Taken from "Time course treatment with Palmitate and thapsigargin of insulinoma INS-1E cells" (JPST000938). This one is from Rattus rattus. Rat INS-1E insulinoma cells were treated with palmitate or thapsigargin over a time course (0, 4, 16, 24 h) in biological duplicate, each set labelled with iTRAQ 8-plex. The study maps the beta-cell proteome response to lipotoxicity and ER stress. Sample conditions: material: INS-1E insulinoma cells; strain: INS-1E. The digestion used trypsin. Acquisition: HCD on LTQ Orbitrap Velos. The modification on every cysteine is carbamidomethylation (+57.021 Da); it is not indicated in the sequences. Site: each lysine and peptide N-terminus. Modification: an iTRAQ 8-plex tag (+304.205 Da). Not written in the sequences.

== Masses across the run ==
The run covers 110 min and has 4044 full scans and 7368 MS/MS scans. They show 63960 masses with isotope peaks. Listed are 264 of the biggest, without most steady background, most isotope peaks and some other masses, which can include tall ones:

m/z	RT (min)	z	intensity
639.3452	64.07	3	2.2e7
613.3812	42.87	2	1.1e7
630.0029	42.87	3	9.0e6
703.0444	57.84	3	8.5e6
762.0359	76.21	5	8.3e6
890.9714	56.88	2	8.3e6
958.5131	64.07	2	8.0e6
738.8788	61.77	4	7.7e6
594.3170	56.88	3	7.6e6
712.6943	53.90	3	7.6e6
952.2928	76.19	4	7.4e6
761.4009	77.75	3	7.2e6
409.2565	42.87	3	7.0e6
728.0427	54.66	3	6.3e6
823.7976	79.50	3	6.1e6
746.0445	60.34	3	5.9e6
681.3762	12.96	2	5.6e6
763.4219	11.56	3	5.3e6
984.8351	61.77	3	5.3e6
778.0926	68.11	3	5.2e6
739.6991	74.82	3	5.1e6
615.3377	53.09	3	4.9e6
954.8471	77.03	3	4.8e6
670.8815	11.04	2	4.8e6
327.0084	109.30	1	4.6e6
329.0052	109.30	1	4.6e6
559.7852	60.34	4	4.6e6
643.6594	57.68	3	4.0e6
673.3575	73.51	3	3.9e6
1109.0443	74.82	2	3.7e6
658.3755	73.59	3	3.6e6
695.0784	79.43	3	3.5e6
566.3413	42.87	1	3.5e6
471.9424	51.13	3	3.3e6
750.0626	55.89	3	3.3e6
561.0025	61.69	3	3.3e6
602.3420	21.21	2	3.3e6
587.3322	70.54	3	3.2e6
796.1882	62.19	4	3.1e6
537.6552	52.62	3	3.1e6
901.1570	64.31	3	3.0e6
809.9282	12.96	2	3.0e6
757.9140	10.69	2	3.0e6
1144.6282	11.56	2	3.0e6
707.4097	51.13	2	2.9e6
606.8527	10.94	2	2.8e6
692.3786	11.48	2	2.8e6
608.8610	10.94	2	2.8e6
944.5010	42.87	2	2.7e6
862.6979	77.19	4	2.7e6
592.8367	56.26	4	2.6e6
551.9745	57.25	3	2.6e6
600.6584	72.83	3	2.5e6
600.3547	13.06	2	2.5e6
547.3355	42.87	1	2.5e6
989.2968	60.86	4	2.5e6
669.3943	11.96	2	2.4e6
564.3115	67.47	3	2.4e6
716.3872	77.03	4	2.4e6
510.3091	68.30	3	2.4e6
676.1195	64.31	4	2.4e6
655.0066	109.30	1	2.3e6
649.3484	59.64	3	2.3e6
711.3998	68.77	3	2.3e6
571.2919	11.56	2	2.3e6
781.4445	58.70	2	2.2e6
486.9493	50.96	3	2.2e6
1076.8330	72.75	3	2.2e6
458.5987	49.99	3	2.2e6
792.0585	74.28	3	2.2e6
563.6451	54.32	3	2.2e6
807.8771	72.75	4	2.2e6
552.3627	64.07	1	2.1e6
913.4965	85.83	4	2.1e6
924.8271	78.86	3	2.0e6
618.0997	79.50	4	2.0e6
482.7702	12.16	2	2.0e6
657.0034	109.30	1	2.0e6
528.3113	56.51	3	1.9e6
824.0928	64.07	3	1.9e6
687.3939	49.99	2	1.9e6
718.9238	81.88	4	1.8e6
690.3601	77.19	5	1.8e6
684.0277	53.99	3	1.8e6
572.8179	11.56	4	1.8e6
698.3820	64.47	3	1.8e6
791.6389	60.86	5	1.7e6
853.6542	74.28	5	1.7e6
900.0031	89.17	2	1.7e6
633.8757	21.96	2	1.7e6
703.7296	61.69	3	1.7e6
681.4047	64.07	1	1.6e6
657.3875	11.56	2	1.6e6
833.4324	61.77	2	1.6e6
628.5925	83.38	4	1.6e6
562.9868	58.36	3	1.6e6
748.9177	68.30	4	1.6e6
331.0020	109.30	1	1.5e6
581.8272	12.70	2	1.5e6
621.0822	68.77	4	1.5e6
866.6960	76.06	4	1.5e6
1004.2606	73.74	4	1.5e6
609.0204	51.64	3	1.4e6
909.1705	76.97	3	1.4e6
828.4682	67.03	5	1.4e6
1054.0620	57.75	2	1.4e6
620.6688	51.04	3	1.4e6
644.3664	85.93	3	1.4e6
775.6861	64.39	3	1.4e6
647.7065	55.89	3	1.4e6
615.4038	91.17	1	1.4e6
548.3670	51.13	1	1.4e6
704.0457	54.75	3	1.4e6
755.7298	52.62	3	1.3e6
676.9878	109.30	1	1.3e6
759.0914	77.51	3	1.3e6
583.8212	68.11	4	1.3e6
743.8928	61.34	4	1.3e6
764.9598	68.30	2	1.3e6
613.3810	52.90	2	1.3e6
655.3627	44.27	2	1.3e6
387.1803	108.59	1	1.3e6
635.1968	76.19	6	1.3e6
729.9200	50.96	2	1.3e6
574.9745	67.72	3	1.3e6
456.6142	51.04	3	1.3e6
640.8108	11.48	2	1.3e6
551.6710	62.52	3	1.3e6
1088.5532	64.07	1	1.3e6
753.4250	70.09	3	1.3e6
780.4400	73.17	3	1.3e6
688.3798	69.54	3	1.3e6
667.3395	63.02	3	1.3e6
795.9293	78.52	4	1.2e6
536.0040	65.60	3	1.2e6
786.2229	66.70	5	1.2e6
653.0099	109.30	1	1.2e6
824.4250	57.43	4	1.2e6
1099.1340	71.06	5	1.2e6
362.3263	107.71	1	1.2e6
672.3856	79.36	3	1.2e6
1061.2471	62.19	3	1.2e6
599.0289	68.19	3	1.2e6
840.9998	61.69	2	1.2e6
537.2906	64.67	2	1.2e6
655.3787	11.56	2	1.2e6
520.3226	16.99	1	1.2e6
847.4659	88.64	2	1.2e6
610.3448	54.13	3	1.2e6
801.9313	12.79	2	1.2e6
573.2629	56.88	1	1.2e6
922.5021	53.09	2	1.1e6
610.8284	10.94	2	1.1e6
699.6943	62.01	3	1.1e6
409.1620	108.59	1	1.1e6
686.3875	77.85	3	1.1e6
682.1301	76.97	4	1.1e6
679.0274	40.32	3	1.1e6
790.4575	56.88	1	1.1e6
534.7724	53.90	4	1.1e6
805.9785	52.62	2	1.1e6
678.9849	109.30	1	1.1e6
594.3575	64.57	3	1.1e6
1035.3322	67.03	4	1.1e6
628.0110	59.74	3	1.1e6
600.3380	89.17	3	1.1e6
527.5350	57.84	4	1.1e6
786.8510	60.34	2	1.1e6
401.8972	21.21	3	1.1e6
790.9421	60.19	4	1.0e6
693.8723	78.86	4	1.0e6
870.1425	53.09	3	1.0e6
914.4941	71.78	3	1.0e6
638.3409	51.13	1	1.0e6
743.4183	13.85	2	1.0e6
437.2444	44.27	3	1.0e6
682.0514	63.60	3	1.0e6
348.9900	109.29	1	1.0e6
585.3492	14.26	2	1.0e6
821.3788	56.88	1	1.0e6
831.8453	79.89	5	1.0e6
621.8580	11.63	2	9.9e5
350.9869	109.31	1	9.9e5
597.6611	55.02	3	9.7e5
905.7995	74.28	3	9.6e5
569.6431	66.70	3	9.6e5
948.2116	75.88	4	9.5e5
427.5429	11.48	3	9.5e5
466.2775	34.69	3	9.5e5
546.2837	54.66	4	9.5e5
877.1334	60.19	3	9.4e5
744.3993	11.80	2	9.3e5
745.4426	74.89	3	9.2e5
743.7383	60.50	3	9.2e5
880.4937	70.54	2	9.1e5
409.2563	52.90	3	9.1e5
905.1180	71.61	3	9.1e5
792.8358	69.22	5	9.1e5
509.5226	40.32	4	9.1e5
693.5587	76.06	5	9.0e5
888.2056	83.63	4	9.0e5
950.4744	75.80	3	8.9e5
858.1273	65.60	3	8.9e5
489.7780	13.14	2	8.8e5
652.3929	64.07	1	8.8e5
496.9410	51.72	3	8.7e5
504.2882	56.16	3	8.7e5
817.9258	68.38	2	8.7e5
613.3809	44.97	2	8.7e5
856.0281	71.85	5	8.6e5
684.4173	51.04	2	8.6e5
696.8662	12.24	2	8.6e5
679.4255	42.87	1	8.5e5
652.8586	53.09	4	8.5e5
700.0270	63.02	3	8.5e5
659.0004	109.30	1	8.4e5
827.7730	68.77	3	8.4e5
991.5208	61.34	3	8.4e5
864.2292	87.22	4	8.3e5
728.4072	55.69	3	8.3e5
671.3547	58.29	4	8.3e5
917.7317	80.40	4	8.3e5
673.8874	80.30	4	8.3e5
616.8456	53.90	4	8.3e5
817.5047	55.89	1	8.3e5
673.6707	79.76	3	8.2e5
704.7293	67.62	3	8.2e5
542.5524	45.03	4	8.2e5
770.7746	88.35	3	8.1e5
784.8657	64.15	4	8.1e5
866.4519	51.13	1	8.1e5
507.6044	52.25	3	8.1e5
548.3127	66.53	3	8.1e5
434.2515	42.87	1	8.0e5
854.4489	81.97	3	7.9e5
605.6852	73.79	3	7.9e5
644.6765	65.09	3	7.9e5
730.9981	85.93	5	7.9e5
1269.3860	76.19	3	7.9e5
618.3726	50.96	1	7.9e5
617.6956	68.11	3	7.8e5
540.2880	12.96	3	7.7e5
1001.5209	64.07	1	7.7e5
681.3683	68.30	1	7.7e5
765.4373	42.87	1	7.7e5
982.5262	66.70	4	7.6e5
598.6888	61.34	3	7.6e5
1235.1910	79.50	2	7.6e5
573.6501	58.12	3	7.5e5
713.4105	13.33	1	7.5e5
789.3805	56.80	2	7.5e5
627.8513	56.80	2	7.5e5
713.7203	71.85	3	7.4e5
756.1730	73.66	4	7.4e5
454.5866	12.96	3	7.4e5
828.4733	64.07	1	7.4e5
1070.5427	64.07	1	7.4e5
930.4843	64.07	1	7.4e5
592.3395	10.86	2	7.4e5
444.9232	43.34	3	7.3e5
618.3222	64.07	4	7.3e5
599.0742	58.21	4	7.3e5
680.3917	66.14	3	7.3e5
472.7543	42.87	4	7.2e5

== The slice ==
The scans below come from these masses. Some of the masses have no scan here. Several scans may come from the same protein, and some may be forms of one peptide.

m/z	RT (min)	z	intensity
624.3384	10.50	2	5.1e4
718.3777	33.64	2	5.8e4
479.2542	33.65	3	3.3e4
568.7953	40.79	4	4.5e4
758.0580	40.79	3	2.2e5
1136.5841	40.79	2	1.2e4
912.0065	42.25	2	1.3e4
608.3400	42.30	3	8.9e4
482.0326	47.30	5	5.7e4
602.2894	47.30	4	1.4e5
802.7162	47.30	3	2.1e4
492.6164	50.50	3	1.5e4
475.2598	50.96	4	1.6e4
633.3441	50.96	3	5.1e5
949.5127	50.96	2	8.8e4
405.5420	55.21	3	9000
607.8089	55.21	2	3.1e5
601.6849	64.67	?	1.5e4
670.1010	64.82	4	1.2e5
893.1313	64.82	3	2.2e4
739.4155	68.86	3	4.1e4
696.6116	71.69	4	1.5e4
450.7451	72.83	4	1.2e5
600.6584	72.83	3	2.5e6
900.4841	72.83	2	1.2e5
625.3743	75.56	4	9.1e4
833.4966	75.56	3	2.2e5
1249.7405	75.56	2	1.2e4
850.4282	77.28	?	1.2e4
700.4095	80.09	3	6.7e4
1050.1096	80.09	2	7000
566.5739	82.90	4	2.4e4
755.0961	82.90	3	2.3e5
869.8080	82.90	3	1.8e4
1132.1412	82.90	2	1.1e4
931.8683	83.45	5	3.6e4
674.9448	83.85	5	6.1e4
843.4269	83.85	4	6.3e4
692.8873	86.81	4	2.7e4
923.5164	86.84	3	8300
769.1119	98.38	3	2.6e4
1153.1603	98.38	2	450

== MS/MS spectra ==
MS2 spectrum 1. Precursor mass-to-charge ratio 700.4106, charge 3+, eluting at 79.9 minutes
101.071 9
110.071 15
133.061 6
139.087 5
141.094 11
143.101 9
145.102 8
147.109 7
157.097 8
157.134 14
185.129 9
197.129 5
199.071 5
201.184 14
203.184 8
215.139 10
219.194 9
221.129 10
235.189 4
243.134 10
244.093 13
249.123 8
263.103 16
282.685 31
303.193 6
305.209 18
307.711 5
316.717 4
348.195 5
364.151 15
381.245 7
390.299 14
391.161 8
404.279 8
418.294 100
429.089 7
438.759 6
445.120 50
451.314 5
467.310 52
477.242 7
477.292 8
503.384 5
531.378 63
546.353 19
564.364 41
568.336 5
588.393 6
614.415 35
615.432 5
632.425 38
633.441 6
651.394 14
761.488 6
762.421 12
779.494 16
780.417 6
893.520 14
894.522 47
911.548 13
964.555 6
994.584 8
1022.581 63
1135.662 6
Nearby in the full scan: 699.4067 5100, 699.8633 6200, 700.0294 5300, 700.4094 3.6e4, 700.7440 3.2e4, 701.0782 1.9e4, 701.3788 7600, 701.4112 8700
Proposed sequence: ILTFDQLALESP[+15.9949]K, 0.90
Source protein: Large ribosomal subunit protein eL18 (Rpl18, P12001, Rattus norvegicus)
Assigned peaks:
m/z 451.314: y1
m/z 564.364: y2
m/z 282.685: y2 2+
m/z 651.394: y3
m/z 893.520: y5
m/z 964.555: y6
m/z 418.294: b1
m/z 531.378: b2
m/z 632.425: b3
m/z 779.494: b4
m/z 894.522: b5
m/z 1022.581: b6
m/z 1135.662: b7
m/z 546.353: y2-H2O
m/z 762.421: y4-H2O
m/z 614.415: b3-H2O
m/z 761.488: b4-H2O
m/z 390.299: a1
m/z 503.384: a2
m/z 994.584: a6
m/z 157.134: LA-CO internal
m/z 185.129: LA internal
m/z 197.129: LT-H2O internal
m/z 215.139: LT internal
m/z 221.129: TF-CO internal
m/z 243.134: LE internal
m/z 244.093: DQ internal
m/z 249.123: TF internal
m/z 263.103: FD internal
m/z 364.151: TFD internal
m/z 391.161: FDQ internal
m/z 101.071: imm. Q
m/z 305.209: cleaved tag

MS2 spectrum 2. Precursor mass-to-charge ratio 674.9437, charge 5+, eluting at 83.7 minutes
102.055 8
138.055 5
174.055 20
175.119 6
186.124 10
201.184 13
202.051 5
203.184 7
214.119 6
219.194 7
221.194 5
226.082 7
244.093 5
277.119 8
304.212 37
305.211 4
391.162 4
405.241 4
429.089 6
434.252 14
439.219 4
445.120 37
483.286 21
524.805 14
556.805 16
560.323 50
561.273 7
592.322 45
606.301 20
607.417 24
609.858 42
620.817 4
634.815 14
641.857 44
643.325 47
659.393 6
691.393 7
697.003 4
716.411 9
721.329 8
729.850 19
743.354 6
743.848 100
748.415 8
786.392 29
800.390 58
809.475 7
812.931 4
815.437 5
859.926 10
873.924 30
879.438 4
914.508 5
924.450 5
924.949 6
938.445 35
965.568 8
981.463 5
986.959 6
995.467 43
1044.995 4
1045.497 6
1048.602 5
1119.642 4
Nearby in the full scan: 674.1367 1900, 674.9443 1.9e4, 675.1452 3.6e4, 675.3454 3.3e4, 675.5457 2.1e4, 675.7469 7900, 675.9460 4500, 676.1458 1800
Proposed sequence: EGDDRPFFW[+31.9898]LFENVVAM[+15.9949]GVSDKR, 0.90
Source protein: DNA (cytosine-5)-methyltransferase 3A (Dnmt3a, Q1LZ53, Rattus norvegicus)
Assigned peaks:
m/z 175.119: y1
m/z 607.417: y2
m/z 304.212: y2 2+
m/z 809.475: y4
m/z 405.241: y4 2+
m/z 965.568: y6
m/z 483.286: y6 2+
m/z 556.805: y7 2+
m/z 592.322: y8 2+
m/z 641.857: y9 2+
m/z 691.393: y10 2+
m/z 748.415: y11 2+
m/z 812.931: y12 2+
m/z 434.252: b1
m/z 606.301: b3
m/z 721.329: b4
m/z 439.219: b5 2+
m/z 561.273: b7 2+
m/z 634.815: b8 2+
m/z 743.848: b9 2+
m/z 800.390: b10 2+
m/z 873.924: b11 2+
m/z 938.445: b12 2+
m/z 995.467: b13 2+
m/z 1044.995: b14 2+
m/z 1048.602: y7-CH4SO
m/z 524.805: y7-CH4SO 2+
m/z 1119.642: y8-CH4SO
m/z 560.323: y8-CH4SO 2+
m/z 609.858: y9-CH4SO 2+
m/z 659.393: y10-CH4SO 2+
m/z 716.411: y11-CH4SO 2+
m/z 986.959: b13-NH3 2+
m/z 186.124: NV-CO internal
m/z 214.119: NV internal
m/z 226.082: EN-H2O internal
m/z 244.093: EN internal
m/z 277.119: FE internal
m/z 391.162: FEN internal
m/z 102.055: imm. E
m/z 305.211: cleaved tag
m/z 1045.497: b14 2+ isotope

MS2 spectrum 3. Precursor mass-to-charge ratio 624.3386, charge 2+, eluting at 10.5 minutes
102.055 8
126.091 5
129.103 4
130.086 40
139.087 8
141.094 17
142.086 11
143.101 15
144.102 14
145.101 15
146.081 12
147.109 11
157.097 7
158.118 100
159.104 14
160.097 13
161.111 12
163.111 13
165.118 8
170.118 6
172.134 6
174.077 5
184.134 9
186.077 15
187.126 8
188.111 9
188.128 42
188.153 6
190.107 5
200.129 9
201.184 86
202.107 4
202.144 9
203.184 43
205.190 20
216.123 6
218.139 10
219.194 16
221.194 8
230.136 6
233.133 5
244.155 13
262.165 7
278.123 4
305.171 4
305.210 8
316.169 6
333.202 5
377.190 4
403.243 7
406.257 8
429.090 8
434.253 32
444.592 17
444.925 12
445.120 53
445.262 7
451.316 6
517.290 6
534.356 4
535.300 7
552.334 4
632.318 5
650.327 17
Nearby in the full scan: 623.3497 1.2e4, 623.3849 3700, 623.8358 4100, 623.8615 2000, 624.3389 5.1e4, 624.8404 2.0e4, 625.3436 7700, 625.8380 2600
Proposed sequence: unassigned

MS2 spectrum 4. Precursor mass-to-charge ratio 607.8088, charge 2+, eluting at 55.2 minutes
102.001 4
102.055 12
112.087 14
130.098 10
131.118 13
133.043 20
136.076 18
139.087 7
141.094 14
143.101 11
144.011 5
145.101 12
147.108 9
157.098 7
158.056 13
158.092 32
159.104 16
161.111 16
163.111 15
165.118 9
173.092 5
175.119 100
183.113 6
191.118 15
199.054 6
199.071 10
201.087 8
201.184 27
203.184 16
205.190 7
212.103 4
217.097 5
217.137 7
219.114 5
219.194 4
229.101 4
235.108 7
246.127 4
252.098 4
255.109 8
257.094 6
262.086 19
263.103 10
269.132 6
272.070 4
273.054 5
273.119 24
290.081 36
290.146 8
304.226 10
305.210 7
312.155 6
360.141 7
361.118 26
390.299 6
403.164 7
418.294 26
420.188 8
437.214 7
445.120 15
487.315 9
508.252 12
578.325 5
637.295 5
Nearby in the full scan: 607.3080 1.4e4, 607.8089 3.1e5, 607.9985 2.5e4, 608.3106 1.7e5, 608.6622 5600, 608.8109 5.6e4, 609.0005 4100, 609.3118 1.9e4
Proposed sequence: LCEAFDR, 0.99
Source protein: 55 kDa erythrocyte membrane protein (Mpp1, Q6F6B2, Rattus norvegicus)
Assigned peaks:
m/z 175.119: y1
m/z 290.146: y2
m/z 437.214: y3
m/z 508.252: y4
m/z 637.295: y5
m/z 418.294: b1
m/z 578.325: b2
m/z 158.092: y1-NH3
m/z 273.119: y2-NH3
m/z 420.188: y3-NH3
m/z 390.299: a1
m/z 361.118: CEA internal
m/z 102.055: imm. E
m/z 112.087: imm. R-NH3
m/z 133.043: imm. C(cam)
m/z 305.210: cleaved tag

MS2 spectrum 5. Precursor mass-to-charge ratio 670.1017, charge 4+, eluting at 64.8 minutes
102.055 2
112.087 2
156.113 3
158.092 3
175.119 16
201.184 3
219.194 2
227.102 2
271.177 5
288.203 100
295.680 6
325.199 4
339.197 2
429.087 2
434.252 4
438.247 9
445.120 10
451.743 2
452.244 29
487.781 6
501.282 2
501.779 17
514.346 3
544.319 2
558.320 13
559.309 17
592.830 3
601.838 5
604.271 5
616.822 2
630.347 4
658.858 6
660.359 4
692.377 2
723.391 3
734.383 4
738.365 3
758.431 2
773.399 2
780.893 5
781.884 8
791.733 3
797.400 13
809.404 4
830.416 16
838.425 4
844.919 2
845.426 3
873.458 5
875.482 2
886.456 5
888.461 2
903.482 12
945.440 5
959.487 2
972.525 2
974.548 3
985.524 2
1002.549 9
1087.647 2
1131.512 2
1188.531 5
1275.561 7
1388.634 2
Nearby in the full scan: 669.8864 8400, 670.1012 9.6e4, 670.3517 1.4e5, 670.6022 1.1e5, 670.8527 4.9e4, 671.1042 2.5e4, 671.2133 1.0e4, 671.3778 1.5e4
Proposed sequence: ERSPEVLSGGEDGAVRLW[+31.9898]DLR, 0.85; else another sequence or form, 0.15
Source protein: THO complex subunit 6 homolog (Thoc6, Q6AY87, Rattus norvegicus)
Assigned peaks:
m/z 175.119: y1
m/z 288.203: y2
m/z 734.383: y5
m/z 559.309: y9 2+
m/z 616.822: y10 2+
m/z 738.365: y13 2+
m/z 781.884: y14 2+
m/z 838.425: y15 2+
m/z 434.252: b1
m/z 295.680: b2 2+
m/z 339.197: b3 2+
m/z 903.482: b5
m/z 452.244: b5 2+
m/z 1002.549: b6
m/z 501.779: b6 2+
m/z 558.320: b7 2+
m/z 601.838: b8 2+
m/z 630.347: b9 2+
m/z 658.858: b10 2+
m/z 780.893: b12 2+
m/z 809.404: b13 2+
m/z 844.919: b14 2+
m/z 797.400: b19 3+
m/z 158.092: y1-NH3
m/z 271.177: y2-NH3
m/z 604.271: y4-NH3
m/z 873.458: y6-NH3
m/z 660.359: b3-NH3
m/z 886.456: b5-NH3
m/z 985.524: b6-NH3
m/z 592.830: b8-H2O 2+
m/z 875.482: a5
m/z 974.548: a6
m/z 227.102: PE internal
m/z 102.055: imm. E
m/z 112.087: imm. R-NH3
m/z 845.426: b14 2+ isotope

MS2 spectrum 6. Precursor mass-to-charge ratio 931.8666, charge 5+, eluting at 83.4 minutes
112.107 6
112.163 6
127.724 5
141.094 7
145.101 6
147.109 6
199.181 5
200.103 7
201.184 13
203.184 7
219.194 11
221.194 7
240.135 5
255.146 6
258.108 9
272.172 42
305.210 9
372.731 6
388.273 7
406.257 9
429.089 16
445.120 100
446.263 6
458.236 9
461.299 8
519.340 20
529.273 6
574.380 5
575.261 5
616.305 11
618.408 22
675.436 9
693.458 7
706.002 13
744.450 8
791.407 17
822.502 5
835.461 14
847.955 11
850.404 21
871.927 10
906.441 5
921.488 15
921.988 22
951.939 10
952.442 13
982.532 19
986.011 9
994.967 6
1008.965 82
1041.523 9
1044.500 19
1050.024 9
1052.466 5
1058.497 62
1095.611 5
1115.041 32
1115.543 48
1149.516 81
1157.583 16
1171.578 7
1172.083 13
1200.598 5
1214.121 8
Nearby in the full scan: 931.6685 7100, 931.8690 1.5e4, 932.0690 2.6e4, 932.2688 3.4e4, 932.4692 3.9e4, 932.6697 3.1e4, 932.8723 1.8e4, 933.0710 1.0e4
Proposed sequence: TLVGCFLCTDRDCNVILGSAQEFLKPSDSFSAGEPR, 0.99
Source protein: N(alpha)-acetyltransferase 38, NatC auxiliary subunit (Naa38, A0ABK0LJ99, Rattus norvegicus)
Assigned peaks:
m/z 272.172: y2
m/z 458.236: y4
m/z 529.273: y5
m/z 616.305: y6
m/z 850.404: y8
m/z 1052.466: y10
m/z 1149.516: y11
m/z 575.261: y11 2+
m/z 791.407: y12 2+
m/z 847.955: y13 2+
m/z 921.488: y14 2+
m/z 986.011: y15 2+
m/z 1050.024: y16 2+
m/z 1157.583: y19 2+
m/z 1214.121: y20 2+
m/z 406.257: b1
m/z 519.340: b2
m/z 618.408: b3
m/z 675.436: b4
m/z 835.461: b5
m/z 982.532: b6
m/z 1095.611: b7
m/z 871.927: b12 2+
m/z 951.939: b13 2+
m/z 1008.965: b14 2+
m/z 1058.497: b15 2+
m/z 1115.041: b16 2+
m/z 1171.578: b17 2+
m/z 255.146: y2-NH3
m/z 1041.523: y16-NH3 2+
m/z 200.103: AQ internal
m/z 258.108: QE internal
m/z 693.458: FLK internal
m/z 822.502: EFLK internal
m/z 305.210: cleaved tag
m/z 921.988: y14 2+ isotope
m/z 952.442: b13 2+ isotope
m/z 1115.543: b16 2+ isotope
m/z 1172.083: b17 2+ isotope

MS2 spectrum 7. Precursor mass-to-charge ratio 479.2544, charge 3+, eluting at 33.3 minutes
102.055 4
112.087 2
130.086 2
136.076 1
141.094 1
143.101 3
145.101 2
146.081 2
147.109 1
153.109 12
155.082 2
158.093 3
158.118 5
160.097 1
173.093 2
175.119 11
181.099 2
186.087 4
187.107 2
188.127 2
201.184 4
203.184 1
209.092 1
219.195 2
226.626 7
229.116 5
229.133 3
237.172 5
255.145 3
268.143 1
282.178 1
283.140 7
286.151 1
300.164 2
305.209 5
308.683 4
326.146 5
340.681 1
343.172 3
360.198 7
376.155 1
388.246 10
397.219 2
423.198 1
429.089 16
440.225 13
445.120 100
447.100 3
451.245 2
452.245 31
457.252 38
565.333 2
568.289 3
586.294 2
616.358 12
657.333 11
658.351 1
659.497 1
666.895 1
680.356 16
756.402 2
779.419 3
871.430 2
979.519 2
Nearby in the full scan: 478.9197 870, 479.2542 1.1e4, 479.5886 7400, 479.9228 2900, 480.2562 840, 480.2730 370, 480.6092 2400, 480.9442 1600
Proposed sequence: M[+15.9949]IDVAEPGQR, 0.99
Source protein: Pumilio homolog 1 (Pum1, A6ISP6, Rattus norvegicus)
Assigned peaks:
m/z 175.119: y1
m/z 360.198: y3
m/z 457.252: y4
m/z 229.133: y4 2+
m/z 586.294: y5
m/z 657.333: y6
m/z 756.402: y7
m/z 871.430: y8
m/z 452.245: b1
m/z 565.333: b2
m/z 680.356: b3
m/z 779.419: b4
m/z 979.519: b6
m/z 158.093: y1-NH3
m/z 286.151: y2-NH3
m/z 343.172: y3-NH3
m/z 440.225: y4-NH3
m/z 568.289: y5-H2O
m/z 616.358: b3-CH4SO
m/z 283.140: PGQ internal
m/z 102.055: imm. E
m/z 112.087: imm. R-NH3
m/z 305.209: cleaved tag

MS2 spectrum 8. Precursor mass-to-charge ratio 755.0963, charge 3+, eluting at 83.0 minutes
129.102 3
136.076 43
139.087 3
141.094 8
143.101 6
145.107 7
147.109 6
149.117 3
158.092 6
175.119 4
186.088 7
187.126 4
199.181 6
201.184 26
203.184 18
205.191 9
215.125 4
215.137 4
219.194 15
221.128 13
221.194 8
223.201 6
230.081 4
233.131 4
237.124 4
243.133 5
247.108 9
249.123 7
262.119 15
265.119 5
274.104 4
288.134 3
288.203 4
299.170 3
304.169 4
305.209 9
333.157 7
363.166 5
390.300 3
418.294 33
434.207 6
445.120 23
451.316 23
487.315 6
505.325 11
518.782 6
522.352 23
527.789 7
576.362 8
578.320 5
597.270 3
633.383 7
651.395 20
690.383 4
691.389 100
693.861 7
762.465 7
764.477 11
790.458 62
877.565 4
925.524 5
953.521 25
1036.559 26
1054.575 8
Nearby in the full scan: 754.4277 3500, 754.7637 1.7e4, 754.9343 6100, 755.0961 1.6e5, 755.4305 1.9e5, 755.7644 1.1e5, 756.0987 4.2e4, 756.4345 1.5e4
Proposed sequence: LSADVYTFNALIEAK, 0.99
Source protein: Small ribosomal subunit protein mS39 (Ptcd3, A0A8I6ANU2, Rattus norvegicus)
Assigned peaks:
m/z 451.316: y1
m/z 522.352: y2
m/z 651.395: y3
m/z 764.477: y4
m/z 877.565: y5
m/z 418.294: b1
m/z 505.325: b2
m/z 576.362: b3
m/z 691.389: b4
m/z 790.458: b5
m/z 953.521: b6
m/z 1054.575: b7
m/z 633.383: y3-H2O
m/z 487.315: b2-H2O
m/z 1036.559: b7-H2O
m/z 390.300: a1
m/z 762.465: a5
m/z 925.524: a6
m/z 158.092: NA-CO internal
m/z 186.088: NA internal
m/z 215.137: IE-CO internal
m/z 221.128: TF-CO internal
m/z 237.124: YT-CO internal
m/z 243.133: IE internal
m/z 247.108: YT-H2O internal
m/z 249.123: TF internal
m/z 262.119: FN internal
m/z 265.119: YT internal
m/z 274.104: SAD internal
m/z 299.170: NAL internal
m/z 333.157: FNA internal
m/z 363.166: TFN internal
m/z 434.207: TFNA internal
m/z 136.076: imm. Y
m/z 305.209: cleaved tag

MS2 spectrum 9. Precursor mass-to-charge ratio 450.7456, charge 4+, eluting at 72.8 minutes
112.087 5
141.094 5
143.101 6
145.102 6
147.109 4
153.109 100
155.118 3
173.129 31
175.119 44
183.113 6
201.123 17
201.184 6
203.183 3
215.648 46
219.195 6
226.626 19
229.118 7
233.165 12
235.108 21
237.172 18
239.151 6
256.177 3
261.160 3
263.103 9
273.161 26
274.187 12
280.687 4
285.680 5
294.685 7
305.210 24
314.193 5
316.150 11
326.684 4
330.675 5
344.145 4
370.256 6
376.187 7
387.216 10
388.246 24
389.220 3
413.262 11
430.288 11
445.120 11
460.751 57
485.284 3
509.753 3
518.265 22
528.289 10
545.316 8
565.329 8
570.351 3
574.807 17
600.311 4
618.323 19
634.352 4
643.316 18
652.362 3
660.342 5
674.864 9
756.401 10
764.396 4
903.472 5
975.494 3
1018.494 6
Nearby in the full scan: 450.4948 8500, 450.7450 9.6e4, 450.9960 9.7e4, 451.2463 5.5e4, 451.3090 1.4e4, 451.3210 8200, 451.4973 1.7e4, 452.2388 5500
Proposed sequence: M[+15.9949]LSLDFLDDVRR, 0.99
Source protein: Signal peptidase complex catalytic subunit SEC11A (Sec11a, P42667, Rattus norvegicus)
Assigned peaks:
m/z 175.119: y1
m/z 430.288: y3
m/z 215.648: y3 2+
m/z 545.316: y4
m/z 273.161: y4 2+
m/z 660.342: y5
m/z 330.675: y5 2+
m/z 387.216: y6 2+
m/z 460.751: y7 2+
m/z 518.265: y8 2+
m/z 574.807: y9 2+
m/z 618.323: y10 2+
m/z 674.864: y11 2+
m/z 565.329: b2
m/z 652.362: b3
m/z 314.193: y2-NH3
m/z 413.262: y3-NH3
m/z 528.289: y4-NH3
m/z 643.316: y5-NH3
m/z 756.401: y6-NH3
m/z 903.472: y7-NH3
m/z 1018.494: y8-NH3
m/z 509.753: y8-NH3 2+
m/z 634.352: b3-H2O
m/z 173.129: LS-CO internal
m/z 183.113: LS-H2O internal
m/z 201.123: LS internal
m/z 229.118: LD internal
m/z 233.165: FL-CO internal
m/z 235.108: DF-CO internal
m/z 256.177: VR internal
m/z 261.160: FL internal
m/z 263.103: DF internal
m/z 316.150: SLD internal
m/z 344.145: LDD internal
m/z 376.187: LDF internal
m/z 112.087: imm. R-NH3
m/z 305.210: cleaved tag

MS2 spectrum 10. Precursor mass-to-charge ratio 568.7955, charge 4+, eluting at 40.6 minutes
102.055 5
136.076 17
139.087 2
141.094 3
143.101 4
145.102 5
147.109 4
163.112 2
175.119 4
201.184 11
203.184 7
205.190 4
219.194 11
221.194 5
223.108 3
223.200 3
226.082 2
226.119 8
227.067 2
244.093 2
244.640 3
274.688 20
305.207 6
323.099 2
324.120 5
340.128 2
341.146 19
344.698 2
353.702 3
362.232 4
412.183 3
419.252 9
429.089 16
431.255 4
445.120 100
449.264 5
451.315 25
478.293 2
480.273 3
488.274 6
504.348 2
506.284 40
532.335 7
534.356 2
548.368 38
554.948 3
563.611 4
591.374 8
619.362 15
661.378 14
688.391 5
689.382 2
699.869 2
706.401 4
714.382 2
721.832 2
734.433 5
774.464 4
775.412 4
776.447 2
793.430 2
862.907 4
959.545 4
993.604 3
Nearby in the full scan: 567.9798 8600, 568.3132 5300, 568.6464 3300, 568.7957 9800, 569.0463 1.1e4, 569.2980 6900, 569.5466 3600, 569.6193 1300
Proposed sequence: GSGISSYENNPQDAPK, 0.99
Source protein: Ectonucleoside triphosphate diphosphohydrolase 3 (Entpd3, A0A0G2K5S7, Rattus norvegicus)
Assigned peaks:
m/z 451.315: y1
m/z 548.368: y2
m/z 274.688: y2 2+
m/z 734.433: y4
m/z 959.545: y6
m/z 480.273: y6 2+
m/z 362.232: b1
m/z 449.264: b2
m/z 506.284: b3
m/z 619.362: b4
m/z 706.401: b5
m/z 793.430: b6
m/z 431.255: b2-H2O
m/z 488.274: b3-H2O
m/z 688.391: b5-H2O
m/z 478.293: a3
m/z 591.374: a4
m/z 341.146: PQD internal
m/z 412.183: PQDA internal
m/z 102.055: imm. E
m/z 136.076: imm. Y
m/z 305.207: cleaved tag
m/z 689.382: b5-H2O isotope

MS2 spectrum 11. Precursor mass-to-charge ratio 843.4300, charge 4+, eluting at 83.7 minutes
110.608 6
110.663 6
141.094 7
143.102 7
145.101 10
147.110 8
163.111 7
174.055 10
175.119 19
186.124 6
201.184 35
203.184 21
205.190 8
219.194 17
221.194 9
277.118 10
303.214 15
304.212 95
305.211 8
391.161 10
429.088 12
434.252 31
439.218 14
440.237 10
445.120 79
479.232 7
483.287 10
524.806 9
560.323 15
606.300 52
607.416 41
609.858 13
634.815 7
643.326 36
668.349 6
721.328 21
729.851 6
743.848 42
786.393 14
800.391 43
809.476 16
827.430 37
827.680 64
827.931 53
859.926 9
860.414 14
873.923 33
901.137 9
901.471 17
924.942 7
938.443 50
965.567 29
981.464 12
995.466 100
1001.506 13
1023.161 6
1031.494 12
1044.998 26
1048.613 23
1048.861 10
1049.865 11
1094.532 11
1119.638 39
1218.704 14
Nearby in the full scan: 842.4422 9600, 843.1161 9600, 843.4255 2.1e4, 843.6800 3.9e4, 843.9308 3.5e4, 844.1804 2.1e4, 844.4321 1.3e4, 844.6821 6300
The same neutral mass as scan 2, in a different charge state and at about the same time. Recurring here: that scan's b13 2+, b14 2+, y1, y2, y2 2+, y4, y6 and y6 2+.
Proposed sequence: EGDDRPFFW[+31.9898]LFENVVAM[+15.9949]GVSDKR, 0.90
Source protein: DNA (cytosine-5)-methyltransferase 3A (Dnmt3a, Q1LZ53, Rattus norvegicus)
Assigned peaks:
m/z 175.119: y1
m/z 607.416: y2
m/z 304.212: y2 2+
m/z 809.476: y4
m/z 965.567: y6
m/z 483.287: y6 2+
m/z 434.252: b1
m/z 606.300: b3
m/z 721.328: b4
m/z 439.218: b5 2+
m/z 634.815: b8 2+
m/z 743.848: b9 2+
m/z 800.391: b10 2+
m/z 873.923: b11 2+
m/z 938.443: b12 2+
m/z 995.466: b13 2+
m/z 1044.998: b14 2+
m/z 1094.532: b15 2+
m/z 1048.613: y7-CH4SO
m/z 1119.638: y8-CH4SO
m/z 1218.704: y9-CH4SO
m/z 479.232: b6-NH3 2+
m/z 827.430: p-CH4SO 4+
m/z 277.118: FE internal
m/z 391.161: FEN internal
m/z 305.211: cleaved tag
m/z 827.680: p-CH4SO 4+ isotope
m/z 827.931: p-CH4SO 4+ 2nd isotope

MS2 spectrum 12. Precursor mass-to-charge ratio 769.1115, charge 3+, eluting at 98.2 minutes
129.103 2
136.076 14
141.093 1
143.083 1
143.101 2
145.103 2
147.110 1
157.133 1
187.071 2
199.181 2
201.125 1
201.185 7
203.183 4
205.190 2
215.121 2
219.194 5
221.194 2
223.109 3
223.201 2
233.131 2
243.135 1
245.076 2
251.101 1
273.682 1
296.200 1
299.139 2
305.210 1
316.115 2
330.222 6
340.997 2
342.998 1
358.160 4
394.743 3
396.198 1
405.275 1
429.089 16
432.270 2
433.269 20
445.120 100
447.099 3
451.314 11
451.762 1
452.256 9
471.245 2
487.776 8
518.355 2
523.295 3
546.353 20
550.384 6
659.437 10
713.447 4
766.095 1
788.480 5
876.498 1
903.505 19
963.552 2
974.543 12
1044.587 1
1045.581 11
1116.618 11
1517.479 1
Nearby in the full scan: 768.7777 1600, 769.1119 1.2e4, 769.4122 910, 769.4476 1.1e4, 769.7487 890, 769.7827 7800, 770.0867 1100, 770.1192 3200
Proposed sequence: QILEDAAALISYYVK, 0.99
Source protein: SIN3 transcription regulator family member B (Sin3b, A0ABK0LBX2, Rattus norvegicus)
Assigned peaks:
m/z 451.314: y1
m/z 550.384: y2
m/z 713.447: y3
m/z 433.269: b1
m/z 546.353: b2
m/z 659.437: b3
m/z 788.480: b4
m/z 903.505: b5
m/z 974.543: b6
m/z 1045.581: b7
m/z 1116.618: b8
m/z 405.275: a1
m/z 518.355: a2
m/z 143.083: AA internal
m/z 187.071: DA internal
m/z 201.125: IS internal
m/z 223.109: SY-CO internal
m/z 243.135: LE internal
m/z 245.076: ED internal
m/z 251.101: SY internal
m/z 316.115: EDA internal
m/z 358.160: LED internal
m/z 471.245: ILED internal
m/z 136.076: imm. Y
m/z 305.210: cleaved tag

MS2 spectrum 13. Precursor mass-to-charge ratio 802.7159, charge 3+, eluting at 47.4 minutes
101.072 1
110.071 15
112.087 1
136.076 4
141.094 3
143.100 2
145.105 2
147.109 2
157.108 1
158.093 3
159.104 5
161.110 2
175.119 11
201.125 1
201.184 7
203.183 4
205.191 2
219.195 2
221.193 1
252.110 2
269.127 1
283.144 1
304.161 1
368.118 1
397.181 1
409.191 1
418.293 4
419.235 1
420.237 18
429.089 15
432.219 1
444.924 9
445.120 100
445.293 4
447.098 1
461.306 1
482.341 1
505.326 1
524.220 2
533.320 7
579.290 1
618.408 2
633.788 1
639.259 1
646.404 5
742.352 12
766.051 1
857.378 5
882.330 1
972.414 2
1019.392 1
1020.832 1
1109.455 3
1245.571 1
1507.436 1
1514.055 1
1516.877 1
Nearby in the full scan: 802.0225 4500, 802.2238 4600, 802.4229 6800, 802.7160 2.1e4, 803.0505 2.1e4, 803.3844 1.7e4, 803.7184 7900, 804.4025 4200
Proposed sequence: DLLHNEDRHDDYFQER, 0.99
Source protein: Cleavage and polyadenylation specificity factor subunit 7 (Cpsf7, Q5XI29, Rattus norvegicus)
Assigned peaks:
m/z 175.119: y1
m/z 304.161: y2
m/z 432.219: y3
m/z 579.290: y4
m/z 742.352: y5
m/z 857.378: y6
m/z 972.414: y7
m/z 1109.455: y8
m/z 420.237: b1
m/z 533.320: b2
m/z 646.404: b3
m/z 157.108: y1-H2O
m/z 158.093: y1-NH3
m/z 505.326: a2
m/z 618.408: a3
m/z 368.118: HDD internal
m/z 409.191: DRH internal
m/z 524.220: DRHD internal
m/z 101.072: imm. Q
m/z 110.071: imm. H
m/z 112.087: imm. R-NH3
m/z 136.076: imm. Y

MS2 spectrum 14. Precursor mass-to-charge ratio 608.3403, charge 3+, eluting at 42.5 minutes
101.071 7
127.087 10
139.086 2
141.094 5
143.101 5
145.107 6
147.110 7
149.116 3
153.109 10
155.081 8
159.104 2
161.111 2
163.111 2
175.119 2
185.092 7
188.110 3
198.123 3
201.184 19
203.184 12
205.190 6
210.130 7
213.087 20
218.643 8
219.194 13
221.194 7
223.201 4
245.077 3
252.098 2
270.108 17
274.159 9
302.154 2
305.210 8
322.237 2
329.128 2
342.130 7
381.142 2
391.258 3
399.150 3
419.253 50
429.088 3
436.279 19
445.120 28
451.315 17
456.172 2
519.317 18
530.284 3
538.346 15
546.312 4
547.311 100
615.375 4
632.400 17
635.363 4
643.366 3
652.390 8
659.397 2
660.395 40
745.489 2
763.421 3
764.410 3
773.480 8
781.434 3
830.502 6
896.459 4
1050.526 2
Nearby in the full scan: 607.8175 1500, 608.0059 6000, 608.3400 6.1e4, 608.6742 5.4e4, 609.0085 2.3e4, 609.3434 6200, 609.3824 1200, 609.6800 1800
Proposed sequence: NQLLGPDENSK, 0.99
Source protein: Tyrosine-protein phosphatase non-receptor type 6 (Ptpn6, P81718, Rattus norvegicus)
Assigned peaks:
m/z 451.315: y1
m/z 538.346: y2
m/z 652.390: y3
m/z 781.434: y4
m/z 896.459: y5
m/z 1050.526: y7
m/z 419.253: b1
m/z 547.311: b2
m/z 660.395: b3
m/z 773.480: b4
m/z 830.502: b5
m/z 635.363: y3-NH3
m/z 763.421: y4-H2O
m/z 764.410: y4-NH3
m/z 530.284: b2-NH3
m/z 643.366: b3-NH3
m/z 391.258: a1
m/z 519.317: a2
m/z 632.400: a3
m/z 745.489: a4
m/z 127.087: GP-CO internal
m/z 155.081: GP internal
m/z 185.092: PD-CO internal
m/z 213.087: PD internal
m/z 245.077: DE internal
m/z 270.108: GPD internal
m/z 342.130: PDE internal
m/z 399.150: GPDE internal
m/z 456.172: PDEN internal
m/z 101.071: imm. Q
m/z 305.210: cleaved tag

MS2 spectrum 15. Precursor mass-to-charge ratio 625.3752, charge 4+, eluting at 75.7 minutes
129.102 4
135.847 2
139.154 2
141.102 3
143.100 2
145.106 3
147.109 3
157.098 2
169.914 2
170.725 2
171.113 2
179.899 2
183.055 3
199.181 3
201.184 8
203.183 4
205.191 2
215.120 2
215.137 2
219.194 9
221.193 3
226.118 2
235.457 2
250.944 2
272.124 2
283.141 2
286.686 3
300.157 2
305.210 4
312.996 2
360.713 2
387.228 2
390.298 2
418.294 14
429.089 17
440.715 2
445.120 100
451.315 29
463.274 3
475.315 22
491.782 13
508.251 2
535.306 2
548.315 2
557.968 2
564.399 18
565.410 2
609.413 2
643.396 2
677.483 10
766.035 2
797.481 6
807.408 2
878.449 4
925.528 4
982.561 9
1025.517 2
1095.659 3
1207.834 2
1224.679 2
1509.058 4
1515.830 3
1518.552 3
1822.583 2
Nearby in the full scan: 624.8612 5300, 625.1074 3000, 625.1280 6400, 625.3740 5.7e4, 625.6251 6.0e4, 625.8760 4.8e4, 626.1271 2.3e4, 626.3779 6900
Proposed sequence: LGPPQQGLELGVGDGVLLK, 0.99
Source protein: DNA ligase 1 (Lig1, Q9JHY8, Rattus norvegicus)
Assigned peaks:
m/z 451.315: y1
m/z 564.399: y2
m/z 677.483: y3
m/z 418.294: b1
m/z 475.315: b2
m/z 797.481: b5
m/z 925.528: b6
m/z 982.561: b7
m/z 1224.679: b9
m/z 390.298: a1
m/z 272.124: VGD internal
m/z 300.157: GLE internal
m/z 508.251: PPQQG internal
m/z 305.210: cleaved tag
m/z 565.410: y2 isotope

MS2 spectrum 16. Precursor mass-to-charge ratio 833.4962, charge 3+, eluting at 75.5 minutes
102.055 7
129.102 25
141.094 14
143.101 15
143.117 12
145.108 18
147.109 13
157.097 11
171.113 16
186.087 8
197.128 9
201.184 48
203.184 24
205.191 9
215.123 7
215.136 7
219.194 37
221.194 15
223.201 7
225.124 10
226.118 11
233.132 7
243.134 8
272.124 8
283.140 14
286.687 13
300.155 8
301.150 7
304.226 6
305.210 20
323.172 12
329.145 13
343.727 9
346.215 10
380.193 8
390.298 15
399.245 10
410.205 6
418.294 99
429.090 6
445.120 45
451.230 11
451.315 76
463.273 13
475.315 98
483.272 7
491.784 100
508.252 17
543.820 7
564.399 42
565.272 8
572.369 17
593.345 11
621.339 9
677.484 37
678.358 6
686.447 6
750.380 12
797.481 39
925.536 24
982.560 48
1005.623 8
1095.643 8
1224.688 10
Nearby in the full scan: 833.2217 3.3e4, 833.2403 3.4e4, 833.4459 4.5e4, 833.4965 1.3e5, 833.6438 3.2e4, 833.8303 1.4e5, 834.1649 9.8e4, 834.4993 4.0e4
Same neutral mass as scan 15, at another charge and at about the same time. Shared peaks include scan 15's b2, b5, b6, b7, b9, y1, y2 and y3.
Proposed sequence: LGPPQQGLELGVGDGVLLK, 0.99
Source protein: DNA ligase 1 (Lig1, Q9JHY8, Rattus norvegicus)
Assigned peaks:
m/z 451.315: y1
m/z 564.399: y2
m/z 677.484: y3
m/z 1005.623: y7
m/z 418.294: b1
m/z 475.315: b2
m/z 572.369: b3
m/z 797.481: b5
m/z 925.536: b6
m/z 982.560: b7
m/z 1095.643: b8
m/z 1224.688: b9
m/z 390.298: a1
m/z 129.102: GV-CO internal
m/z 143.117: GL-CO internal
m/z 157.097: GV internal
m/z 171.113: GL internal
m/z 186.087: QG internal
m/z 215.136: LE-CO internal
m/z 225.124: LE-H2O internal
m/z 226.118: PQ internal
m/z 243.134: LE internal
m/z 272.124: VGD internal
m/z 300.155: GLE internal
m/z 323.172: PPQ internal
m/z 329.145: GVGD internal
m/z 380.193: GPPQ internal
m/z 451.230: PPQQ internal
m/z 508.252: PPQQG internal
m/z 621.339: PPQQGL internal
m/z 102.055: imm. E
m/z 305.210: cleaved tag

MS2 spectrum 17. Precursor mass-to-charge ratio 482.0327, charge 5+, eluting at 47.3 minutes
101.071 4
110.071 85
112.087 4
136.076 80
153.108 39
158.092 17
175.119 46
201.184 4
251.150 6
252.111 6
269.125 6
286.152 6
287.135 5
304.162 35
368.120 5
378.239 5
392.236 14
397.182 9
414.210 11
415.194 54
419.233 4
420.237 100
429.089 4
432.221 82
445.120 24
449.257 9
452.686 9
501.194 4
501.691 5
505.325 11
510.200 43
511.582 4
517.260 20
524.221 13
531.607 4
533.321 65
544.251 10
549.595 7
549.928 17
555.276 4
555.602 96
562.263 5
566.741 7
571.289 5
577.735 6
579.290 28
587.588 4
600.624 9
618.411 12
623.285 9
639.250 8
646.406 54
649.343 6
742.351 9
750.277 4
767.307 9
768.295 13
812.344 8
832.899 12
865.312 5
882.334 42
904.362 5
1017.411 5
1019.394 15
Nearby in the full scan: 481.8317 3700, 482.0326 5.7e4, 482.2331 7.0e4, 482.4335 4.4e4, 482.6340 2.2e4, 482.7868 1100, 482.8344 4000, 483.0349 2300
The same neutral mass as scan 13, at another charge and at about the same time. Shared peaks include that scan's b1, b2, b3, y1, y2, y3, y4 and y5.
Proposed sequence: DLLHNEDRHDDYFQER, 0.99
Source protein: Cleavage and polyadenylation specificity factor subunit 7 (Cpsf7, Q5XI29, Rattus norvegicus)
Assigned peaks:
m/z 175.119: y1
m/z 304.162: y2
m/z 432.221: y3
m/z 579.290: y4
m/z 742.351: y5
m/z 812.344: y12 2+
m/z 587.588: y13 3+
m/z 420.237: b1
m/z 533.321: b2
m/z 646.406: b3
m/z 392.236: b4 2+
m/z 449.257: b5 2+
m/z 571.289: b7 2+
m/z 649.343: b8 2+
m/z 517.260: b10 3+
m/z 832.899: b11 2+
m/z 555.602: b11 3+
m/z 158.092: y1-NH3
m/z 286.152: y2-H2O
m/z 287.135: y2-NH3
m/z 414.210: y3-H2O
m/z 415.194: y3-NH3
m/z 562.263: y4-NH3
m/z 505.325: a2
m/z 618.411: a3
m/z 251.150: LH internal
m/z 252.111: HN internal
m/z 368.120: HDD internal
m/z 524.221: DRHD internal
m/z 101.071: imm. Q
m/z 110.071: imm. H
m/z 112.087: imm. R-NH3
m/z 136.076: imm. Y

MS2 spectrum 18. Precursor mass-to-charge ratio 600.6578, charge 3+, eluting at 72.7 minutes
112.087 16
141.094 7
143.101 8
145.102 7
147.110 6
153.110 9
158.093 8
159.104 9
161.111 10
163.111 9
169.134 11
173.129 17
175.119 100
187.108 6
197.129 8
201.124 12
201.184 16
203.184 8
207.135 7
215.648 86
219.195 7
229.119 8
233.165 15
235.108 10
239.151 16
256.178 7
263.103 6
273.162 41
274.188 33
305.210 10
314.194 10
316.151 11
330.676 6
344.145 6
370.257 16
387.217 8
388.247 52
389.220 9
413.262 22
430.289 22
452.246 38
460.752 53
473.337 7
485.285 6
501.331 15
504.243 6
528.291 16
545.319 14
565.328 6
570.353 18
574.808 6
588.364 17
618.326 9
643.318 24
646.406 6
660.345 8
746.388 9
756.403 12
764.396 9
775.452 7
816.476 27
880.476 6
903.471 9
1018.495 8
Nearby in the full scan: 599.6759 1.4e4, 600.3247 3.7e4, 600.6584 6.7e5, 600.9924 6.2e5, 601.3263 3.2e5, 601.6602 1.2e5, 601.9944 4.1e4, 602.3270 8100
Same neutral mass as scan 9, in a different charge state and at about the same time. Shared peaks include scan 9's y4, y4 2+, y5, y5 2+, y6 2+, y7 2+, y9 2+ and y10 2+.
Proposed sequence: M[+15.9949]LSLDFLDDVRR, 0.99
Source protein: Signal peptidase complex catalytic subunit SEC11A (Sec11a, P42667, Rattus norvegicus)
Assigned peaks:
m/z 175.119: y1
m/z 430.289: y3
m/z 215.648: y3 2+
m/z 545.319: y4
m/z 273.162: y4 2+
m/z 660.345: y5
m/z 330.676: y5 2+
m/z 387.217: y6 2+
m/z 460.752: y7 2+
m/z 574.808: y9 2+
m/z 618.326: y10 2+
m/z 452.246: b1
m/z 565.328: b2
m/z 880.476: b5
m/z 158.093: y1-NH3
m/z 314.194: y2-NH3
m/z 413.262: y3-NH3
m/z 207.135: y3-NH3 2+
m/z 528.291: y4-NH3
m/z 643.318: y5-NH3
m/z 756.403: y6-NH3
m/z 903.471: y7-NH3
m/z 1018.495: y8-NH3
m/z 501.331: b2-CH4SO
m/z 588.364: b3-CH4SO
m/z 816.476: b5-CH4SO
m/z 173.129: LS-CO internal
m/z 201.124: LS internal
m/z 229.119: LD internal
m/z 235.108: DF-CO internal
m/z 256.178: VR internal
m/z 263.103: DF internal
m/z 316.151: SLD internal
m/z 344.145: LDD internal
m/z 112.087: imm. R-NH3
m/z 305.210: cleaved tag

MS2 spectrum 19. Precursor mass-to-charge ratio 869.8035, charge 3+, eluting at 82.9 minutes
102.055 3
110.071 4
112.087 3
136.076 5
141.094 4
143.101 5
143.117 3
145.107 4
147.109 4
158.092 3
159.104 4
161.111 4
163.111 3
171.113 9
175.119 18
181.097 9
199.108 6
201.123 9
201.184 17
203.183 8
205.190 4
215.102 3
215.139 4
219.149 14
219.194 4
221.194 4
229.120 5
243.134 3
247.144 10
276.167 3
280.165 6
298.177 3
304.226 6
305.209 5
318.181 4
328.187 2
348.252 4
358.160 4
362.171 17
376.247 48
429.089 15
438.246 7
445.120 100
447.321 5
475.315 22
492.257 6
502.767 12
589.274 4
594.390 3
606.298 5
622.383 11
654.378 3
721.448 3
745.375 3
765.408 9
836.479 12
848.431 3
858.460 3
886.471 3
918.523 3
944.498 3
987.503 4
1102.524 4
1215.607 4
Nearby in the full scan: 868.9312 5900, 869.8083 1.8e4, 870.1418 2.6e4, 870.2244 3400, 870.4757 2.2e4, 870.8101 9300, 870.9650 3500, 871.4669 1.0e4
Proposed sequence: AVFVDLEPTVIDEIRNGPYR, 0.99
Source protein: Tubulin alpha-4A chain (Tuba4a, Q5XIF6, Rattus norvegicus)
Assigned peaks:
m/z 175.119: y1
m/z 492.257: y4
m/z 606.298: y5
m/z 438.246: y7 2+
m/z 502.767: y8 2+
m/z 765.408: y13 2+
m/z 886.471: y15 2+
m/z 376.247: b1
m/z 475.315: b2
m/z 622.383: b3
m/z 721.448: b4
m/z 836.479: b5
m/z 158.092: y1-NH3
m/z 589.274: y5-NH3
m/z 745.375: y6-NH3
m/z 858.460: y7-NH3
m/z 987.503: y8-NH3
m/z 1102.524: y9-NH3
m/z 1215.607: y10-NH3
m/z 348.252: a1
m/z 447.321: a2
m/z 594.390: a3
m/z 280.165: PTV-H2O internal
m/z 298.177: PTV internal
m/z 328.187: VDL internal
m/z 358.160: DLE internal
m/z 362.171: FVD internal
m/z 102.055: imm. E
m/z 112.087: imm. R-NH3
m/z 136.076: imm. Y
m/z 305.209: cleaved tag

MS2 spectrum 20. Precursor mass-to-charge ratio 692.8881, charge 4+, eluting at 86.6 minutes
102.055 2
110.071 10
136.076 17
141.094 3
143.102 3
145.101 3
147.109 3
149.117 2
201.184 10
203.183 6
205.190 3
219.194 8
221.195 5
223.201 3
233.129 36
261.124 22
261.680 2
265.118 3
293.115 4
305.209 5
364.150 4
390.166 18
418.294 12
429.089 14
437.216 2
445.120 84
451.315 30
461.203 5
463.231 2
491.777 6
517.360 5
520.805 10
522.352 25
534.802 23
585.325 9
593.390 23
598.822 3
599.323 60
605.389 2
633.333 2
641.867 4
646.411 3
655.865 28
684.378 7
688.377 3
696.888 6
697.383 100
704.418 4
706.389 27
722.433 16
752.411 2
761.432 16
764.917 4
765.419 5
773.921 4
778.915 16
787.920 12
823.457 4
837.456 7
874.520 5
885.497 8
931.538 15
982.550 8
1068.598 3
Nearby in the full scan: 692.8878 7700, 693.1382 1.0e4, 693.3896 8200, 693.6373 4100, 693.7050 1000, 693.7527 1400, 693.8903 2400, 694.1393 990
Proposed sequence: LVEDIGHELTYVLPYEAAK, 0.99
Source protein: P-type phospholipid transporter (Abca1, A0A8I5ZLK5, Rattus norvegicus)
Assigned peaks:
m/z 451.315: y1
m/z 522.352: y2
m/z 261.680: y2 2+
m/z 593.390: y3
m/z 722.433: y4
m/z 885.497: y5
m/z 982.550: y6
m/z 491.777: y6 2+
m/z 418.294: b1
m/z 517.360: b2
m/z 646.411: b3
m/z 761.432: b4
m/z 874.520: b5
m/z 931.538: b6
m/z 1068.598: b7
m/z 534.802: b7 2+
m/z 599.323: b8 2+
m/z 655.865: b9 2+
m/z 706.389: b10 2+
m/z 787.920: b11 2+
m/z 837.456: b12 2+
m/z 704.418: y4-H2O
m/z 697.383: b10-H2O 2+
m/z 778.915: b11-H2O 2+
m/z 688.377: p-H2O 4+
m/z 233.129: PY-CO internal
m/z 261.124: PY internal
m/z 265.118: TY internal
m/z 293.115: YE internal
m/z 364.150: YEA internal
m/z 390.166: PYE internal
m/z 437.216: IGHE internal
m/z 461.203: PYEA internal
m/z 102.055: imm. E
m/z 110.071: imm. H
m/z 136.076: imm. Y
m/z 305.209: cleaved tag

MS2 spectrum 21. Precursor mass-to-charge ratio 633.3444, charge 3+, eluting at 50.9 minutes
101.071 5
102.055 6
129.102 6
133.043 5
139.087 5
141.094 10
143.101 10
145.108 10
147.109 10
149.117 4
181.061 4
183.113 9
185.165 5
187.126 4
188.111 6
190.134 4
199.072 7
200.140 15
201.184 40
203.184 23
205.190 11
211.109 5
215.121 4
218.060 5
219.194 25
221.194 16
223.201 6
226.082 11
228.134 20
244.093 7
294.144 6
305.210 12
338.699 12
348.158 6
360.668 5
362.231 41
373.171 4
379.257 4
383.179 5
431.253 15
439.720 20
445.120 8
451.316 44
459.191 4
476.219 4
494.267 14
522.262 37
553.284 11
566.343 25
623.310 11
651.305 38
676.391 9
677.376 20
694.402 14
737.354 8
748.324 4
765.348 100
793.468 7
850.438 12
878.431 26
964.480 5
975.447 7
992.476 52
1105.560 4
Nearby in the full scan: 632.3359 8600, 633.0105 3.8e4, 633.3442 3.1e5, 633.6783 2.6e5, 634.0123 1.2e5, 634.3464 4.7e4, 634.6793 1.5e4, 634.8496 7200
Proposed sequence: GCENLNLVQDK, 0.99
Source protein: Nuclear FMR1 interacting protein 2 (Nufip2, A0ABK0LC18, Rattus norvegicus)
Assigned peaks:
m/z 451.316: y1
m/z 566.343: y2
m/z 694.402: y3
m/z 793.468: y4
m/z 362.231: b1
m/z 522.262: b2
m/z 651.305: b3
m/z 765.348: b4
m/z 878.431: b5
m/z 992.476: b6
m/z 1105.560: b7
m/z 676.391: y3-H2O
m/z 677.376: y3-NH3
m/z 338.699: y3-H2O 2+
m/z 748.324: b4-NH3
m/z 975.447: b6-NH3
m/z 494.267: a2
m/z 623.310: a3
m/z 737.354: a4
m/z 850.438: a5
m/z 964.480: a6
m/z 200.140: NL-CO internal
m/z 226.082: EN-H2O internal
m/z 228.134: NL internal
m/z 244.093: EN internal
m/z 101.071: imm. Q
m/z 102.055: imm. E
m/z 133.043: imm. C(cam)
m/z 305.210: cleaved tag

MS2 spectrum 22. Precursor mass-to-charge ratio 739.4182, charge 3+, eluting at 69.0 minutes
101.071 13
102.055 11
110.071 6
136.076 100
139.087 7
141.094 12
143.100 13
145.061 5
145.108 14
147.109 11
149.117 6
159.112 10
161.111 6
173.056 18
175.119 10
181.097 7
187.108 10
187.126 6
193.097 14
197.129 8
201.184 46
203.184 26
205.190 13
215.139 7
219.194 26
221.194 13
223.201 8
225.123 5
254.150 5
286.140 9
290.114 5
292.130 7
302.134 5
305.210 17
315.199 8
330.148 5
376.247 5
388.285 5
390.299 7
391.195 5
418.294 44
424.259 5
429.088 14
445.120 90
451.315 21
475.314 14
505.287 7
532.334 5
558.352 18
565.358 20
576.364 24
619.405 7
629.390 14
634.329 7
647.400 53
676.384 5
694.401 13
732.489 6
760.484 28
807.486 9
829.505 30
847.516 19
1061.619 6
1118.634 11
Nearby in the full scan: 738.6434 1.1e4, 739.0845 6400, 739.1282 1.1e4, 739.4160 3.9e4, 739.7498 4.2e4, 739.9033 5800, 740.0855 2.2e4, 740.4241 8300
Proposed sequence: LGTALSVDGYQLENK, 0.99
Source protein: Myomegalin (Pde4dip, Q9WUJ3, Rattus norvegicus)
Assigned peaks:
m/z 451.315: y1
m/z 565.358: y2
m/z 694.401: y3
m/z 807.486: y4
m/z 418.294: b1
m/z 475.314: b2
m/z 576.364: b3
m/z 647.400: b4
m/z 760.484: b5
m/z 847.516: b6
m/z 1061.619: b8
m/z 1118.634: b9
m/z 676.384: y3-H2O
m/z 558.352: b3-H2O
m/z 629.390: b4-H2O
m/z 829.505: b6-H2O
m/z 390.299: a1
m/z 619.405: a4
m/z 732.489: a5
m/z 145.061: DG-CO internal
m/z 159.112: SV-CO internal
m/z 173.056: DG internal
m/z 187.108: SV internal
m/z 292.130: YQ internal
m/z 302.134: SVD internal
m/z 101.071: imm. Q
m/z 102.055: imm. E
m/z 136.076: imm. Y
m/z 305.210: cleaved tag

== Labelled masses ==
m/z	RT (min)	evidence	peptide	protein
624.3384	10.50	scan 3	no label	-
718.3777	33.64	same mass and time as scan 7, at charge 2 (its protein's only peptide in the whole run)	M[+15.9949]IDVAEPGQR	Pum1 (rests on one peptide)
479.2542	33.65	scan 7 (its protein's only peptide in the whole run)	M[+15.9949]IDVAEPGQR	Pum1 (rests on one peptide)
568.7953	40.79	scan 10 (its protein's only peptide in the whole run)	GSGISSYENNPQDAPK	Entpd3 (rests on one peptide)
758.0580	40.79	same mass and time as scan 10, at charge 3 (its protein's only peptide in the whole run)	GSGISSYENNPQDAPK	Entpd3 (rests on one peptide)
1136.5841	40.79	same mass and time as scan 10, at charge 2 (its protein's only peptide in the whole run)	GSGISSYENNPQDAPK	Entpd3 (rests on one peptide)
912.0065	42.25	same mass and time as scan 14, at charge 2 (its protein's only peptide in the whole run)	NQLLGPDENSK	Ptpn6 (rests on one peptide)
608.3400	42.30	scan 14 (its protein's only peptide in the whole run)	NQLLGPDENSK	Ptpn6 (rests on one peptide)
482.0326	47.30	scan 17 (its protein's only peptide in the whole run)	DLLHNEDRHDDYFQER	Cpsf7 (rests on one peptide)
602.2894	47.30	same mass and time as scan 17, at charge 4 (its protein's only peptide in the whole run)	DLLHNEDRHDDYFQER	Cpsf7 (rests on one peptide)
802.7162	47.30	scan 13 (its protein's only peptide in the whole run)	DLLHNEDRHDDYFQER	Cpsf7 (rests on one peptide)
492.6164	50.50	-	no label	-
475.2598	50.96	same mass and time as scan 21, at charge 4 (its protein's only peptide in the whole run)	GCENLNLVQDK	Nufip2 (rests on one peptide)
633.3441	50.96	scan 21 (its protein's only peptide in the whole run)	GCENLNLVQDK	Nufip2 (rests on one peptide)
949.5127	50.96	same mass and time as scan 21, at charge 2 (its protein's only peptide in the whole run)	GCENLNLVQDK	Nufip2 (rests on one peptide)
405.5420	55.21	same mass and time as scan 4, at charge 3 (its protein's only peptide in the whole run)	LCEAFDR	Mpp1 (rests on one peptide)
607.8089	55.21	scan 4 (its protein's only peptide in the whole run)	LCEAFDR	Mpp1 (rests on one peptide)
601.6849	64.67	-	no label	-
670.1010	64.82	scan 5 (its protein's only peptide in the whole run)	ERSPEVLSGGEDGAVRLW[+31.9898]DLR	Thoc6 (rests on one peptide)
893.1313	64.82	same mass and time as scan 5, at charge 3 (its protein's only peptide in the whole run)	ERSPEVLSGGEDGAVRLW[+31.9898]DLR	Thoc6 (rests on one peptide)
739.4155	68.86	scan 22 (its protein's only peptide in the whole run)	LGTALSVDGYQLENK	Pde4dip (rests on one peptide)
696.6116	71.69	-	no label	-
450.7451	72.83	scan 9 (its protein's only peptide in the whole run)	M[+15.9949]LSLDFLDDVRR	Sec11a (rests on one peptide)
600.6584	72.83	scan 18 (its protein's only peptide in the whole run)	M[+15.9949]LSLDFLDDVRR	Sec11a (rests on one peptide)
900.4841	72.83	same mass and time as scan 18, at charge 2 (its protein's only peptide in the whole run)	M[+15.9949]LSLDFLDDVRR	Sec11a (rests on one peptide)
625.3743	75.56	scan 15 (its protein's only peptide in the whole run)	LGPPQQGLELGVGDGVLLK	Lig1 (rests on one peptide)
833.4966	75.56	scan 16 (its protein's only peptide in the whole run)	LGPPQQGLELGVGDGVLLK	Lig1 (rests on one peptide)
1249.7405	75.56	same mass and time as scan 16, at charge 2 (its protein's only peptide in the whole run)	LGPPQQGLELGVGDGVLLK	Lig1 (rests on one peptide)
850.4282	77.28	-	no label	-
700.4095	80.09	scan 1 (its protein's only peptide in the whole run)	ILTFDQLALESP[+15.9949]K	Rpl18 (rests on one peptide)
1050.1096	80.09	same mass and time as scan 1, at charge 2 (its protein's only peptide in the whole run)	ILTFDQLALESP[+15.9949]K	Rpl18 (rests on one peptide)
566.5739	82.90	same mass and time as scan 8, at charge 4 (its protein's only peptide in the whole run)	LSADVYTFNALIEAK	Ptcd3 (rests on one peptide)
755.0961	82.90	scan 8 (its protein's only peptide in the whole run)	LSADVYTFNALIEAK	Ptcd3 (rests on one peptide)
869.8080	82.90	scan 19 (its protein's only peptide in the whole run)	AVFVDLEPTVIDEIRNGPYR	Tuba4a (rests on one peptide)
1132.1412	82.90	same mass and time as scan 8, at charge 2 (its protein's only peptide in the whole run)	LSADVYTFNALIEAK	Ptcd3 (rests on one peptide)
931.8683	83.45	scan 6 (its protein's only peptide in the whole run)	TLVGCFLCTDRDCNVILGSAQEFLKPSDSFSAGEPR	Naa38 (rests on one peptide)
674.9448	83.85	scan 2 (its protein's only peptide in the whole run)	EGDDRPFFW[+31.9898]LFENVVAM[+15.9949]GVSDKR	Dnmt3a (rests on one peptide)
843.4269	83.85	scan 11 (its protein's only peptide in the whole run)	EGDDRPFFW[+31.9898]LFENVVAM[+15.9949]GVSDKR	Dnmt3a (rests on one peptide)
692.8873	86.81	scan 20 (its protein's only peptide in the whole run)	LVEDIGHELTYVLPYEAAK	Abca1 (rests on one peptide)
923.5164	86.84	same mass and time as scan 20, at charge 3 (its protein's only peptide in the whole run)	LVEDIGHELTYVLPYEAAK	Abca1 (rests on one peptide)
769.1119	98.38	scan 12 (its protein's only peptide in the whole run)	QILEDAAALISYYVK	Sin3b (rests on one peptide)
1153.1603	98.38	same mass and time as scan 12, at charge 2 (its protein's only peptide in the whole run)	QILEDAAALISYYVK	Sin3b (rests on one peptide)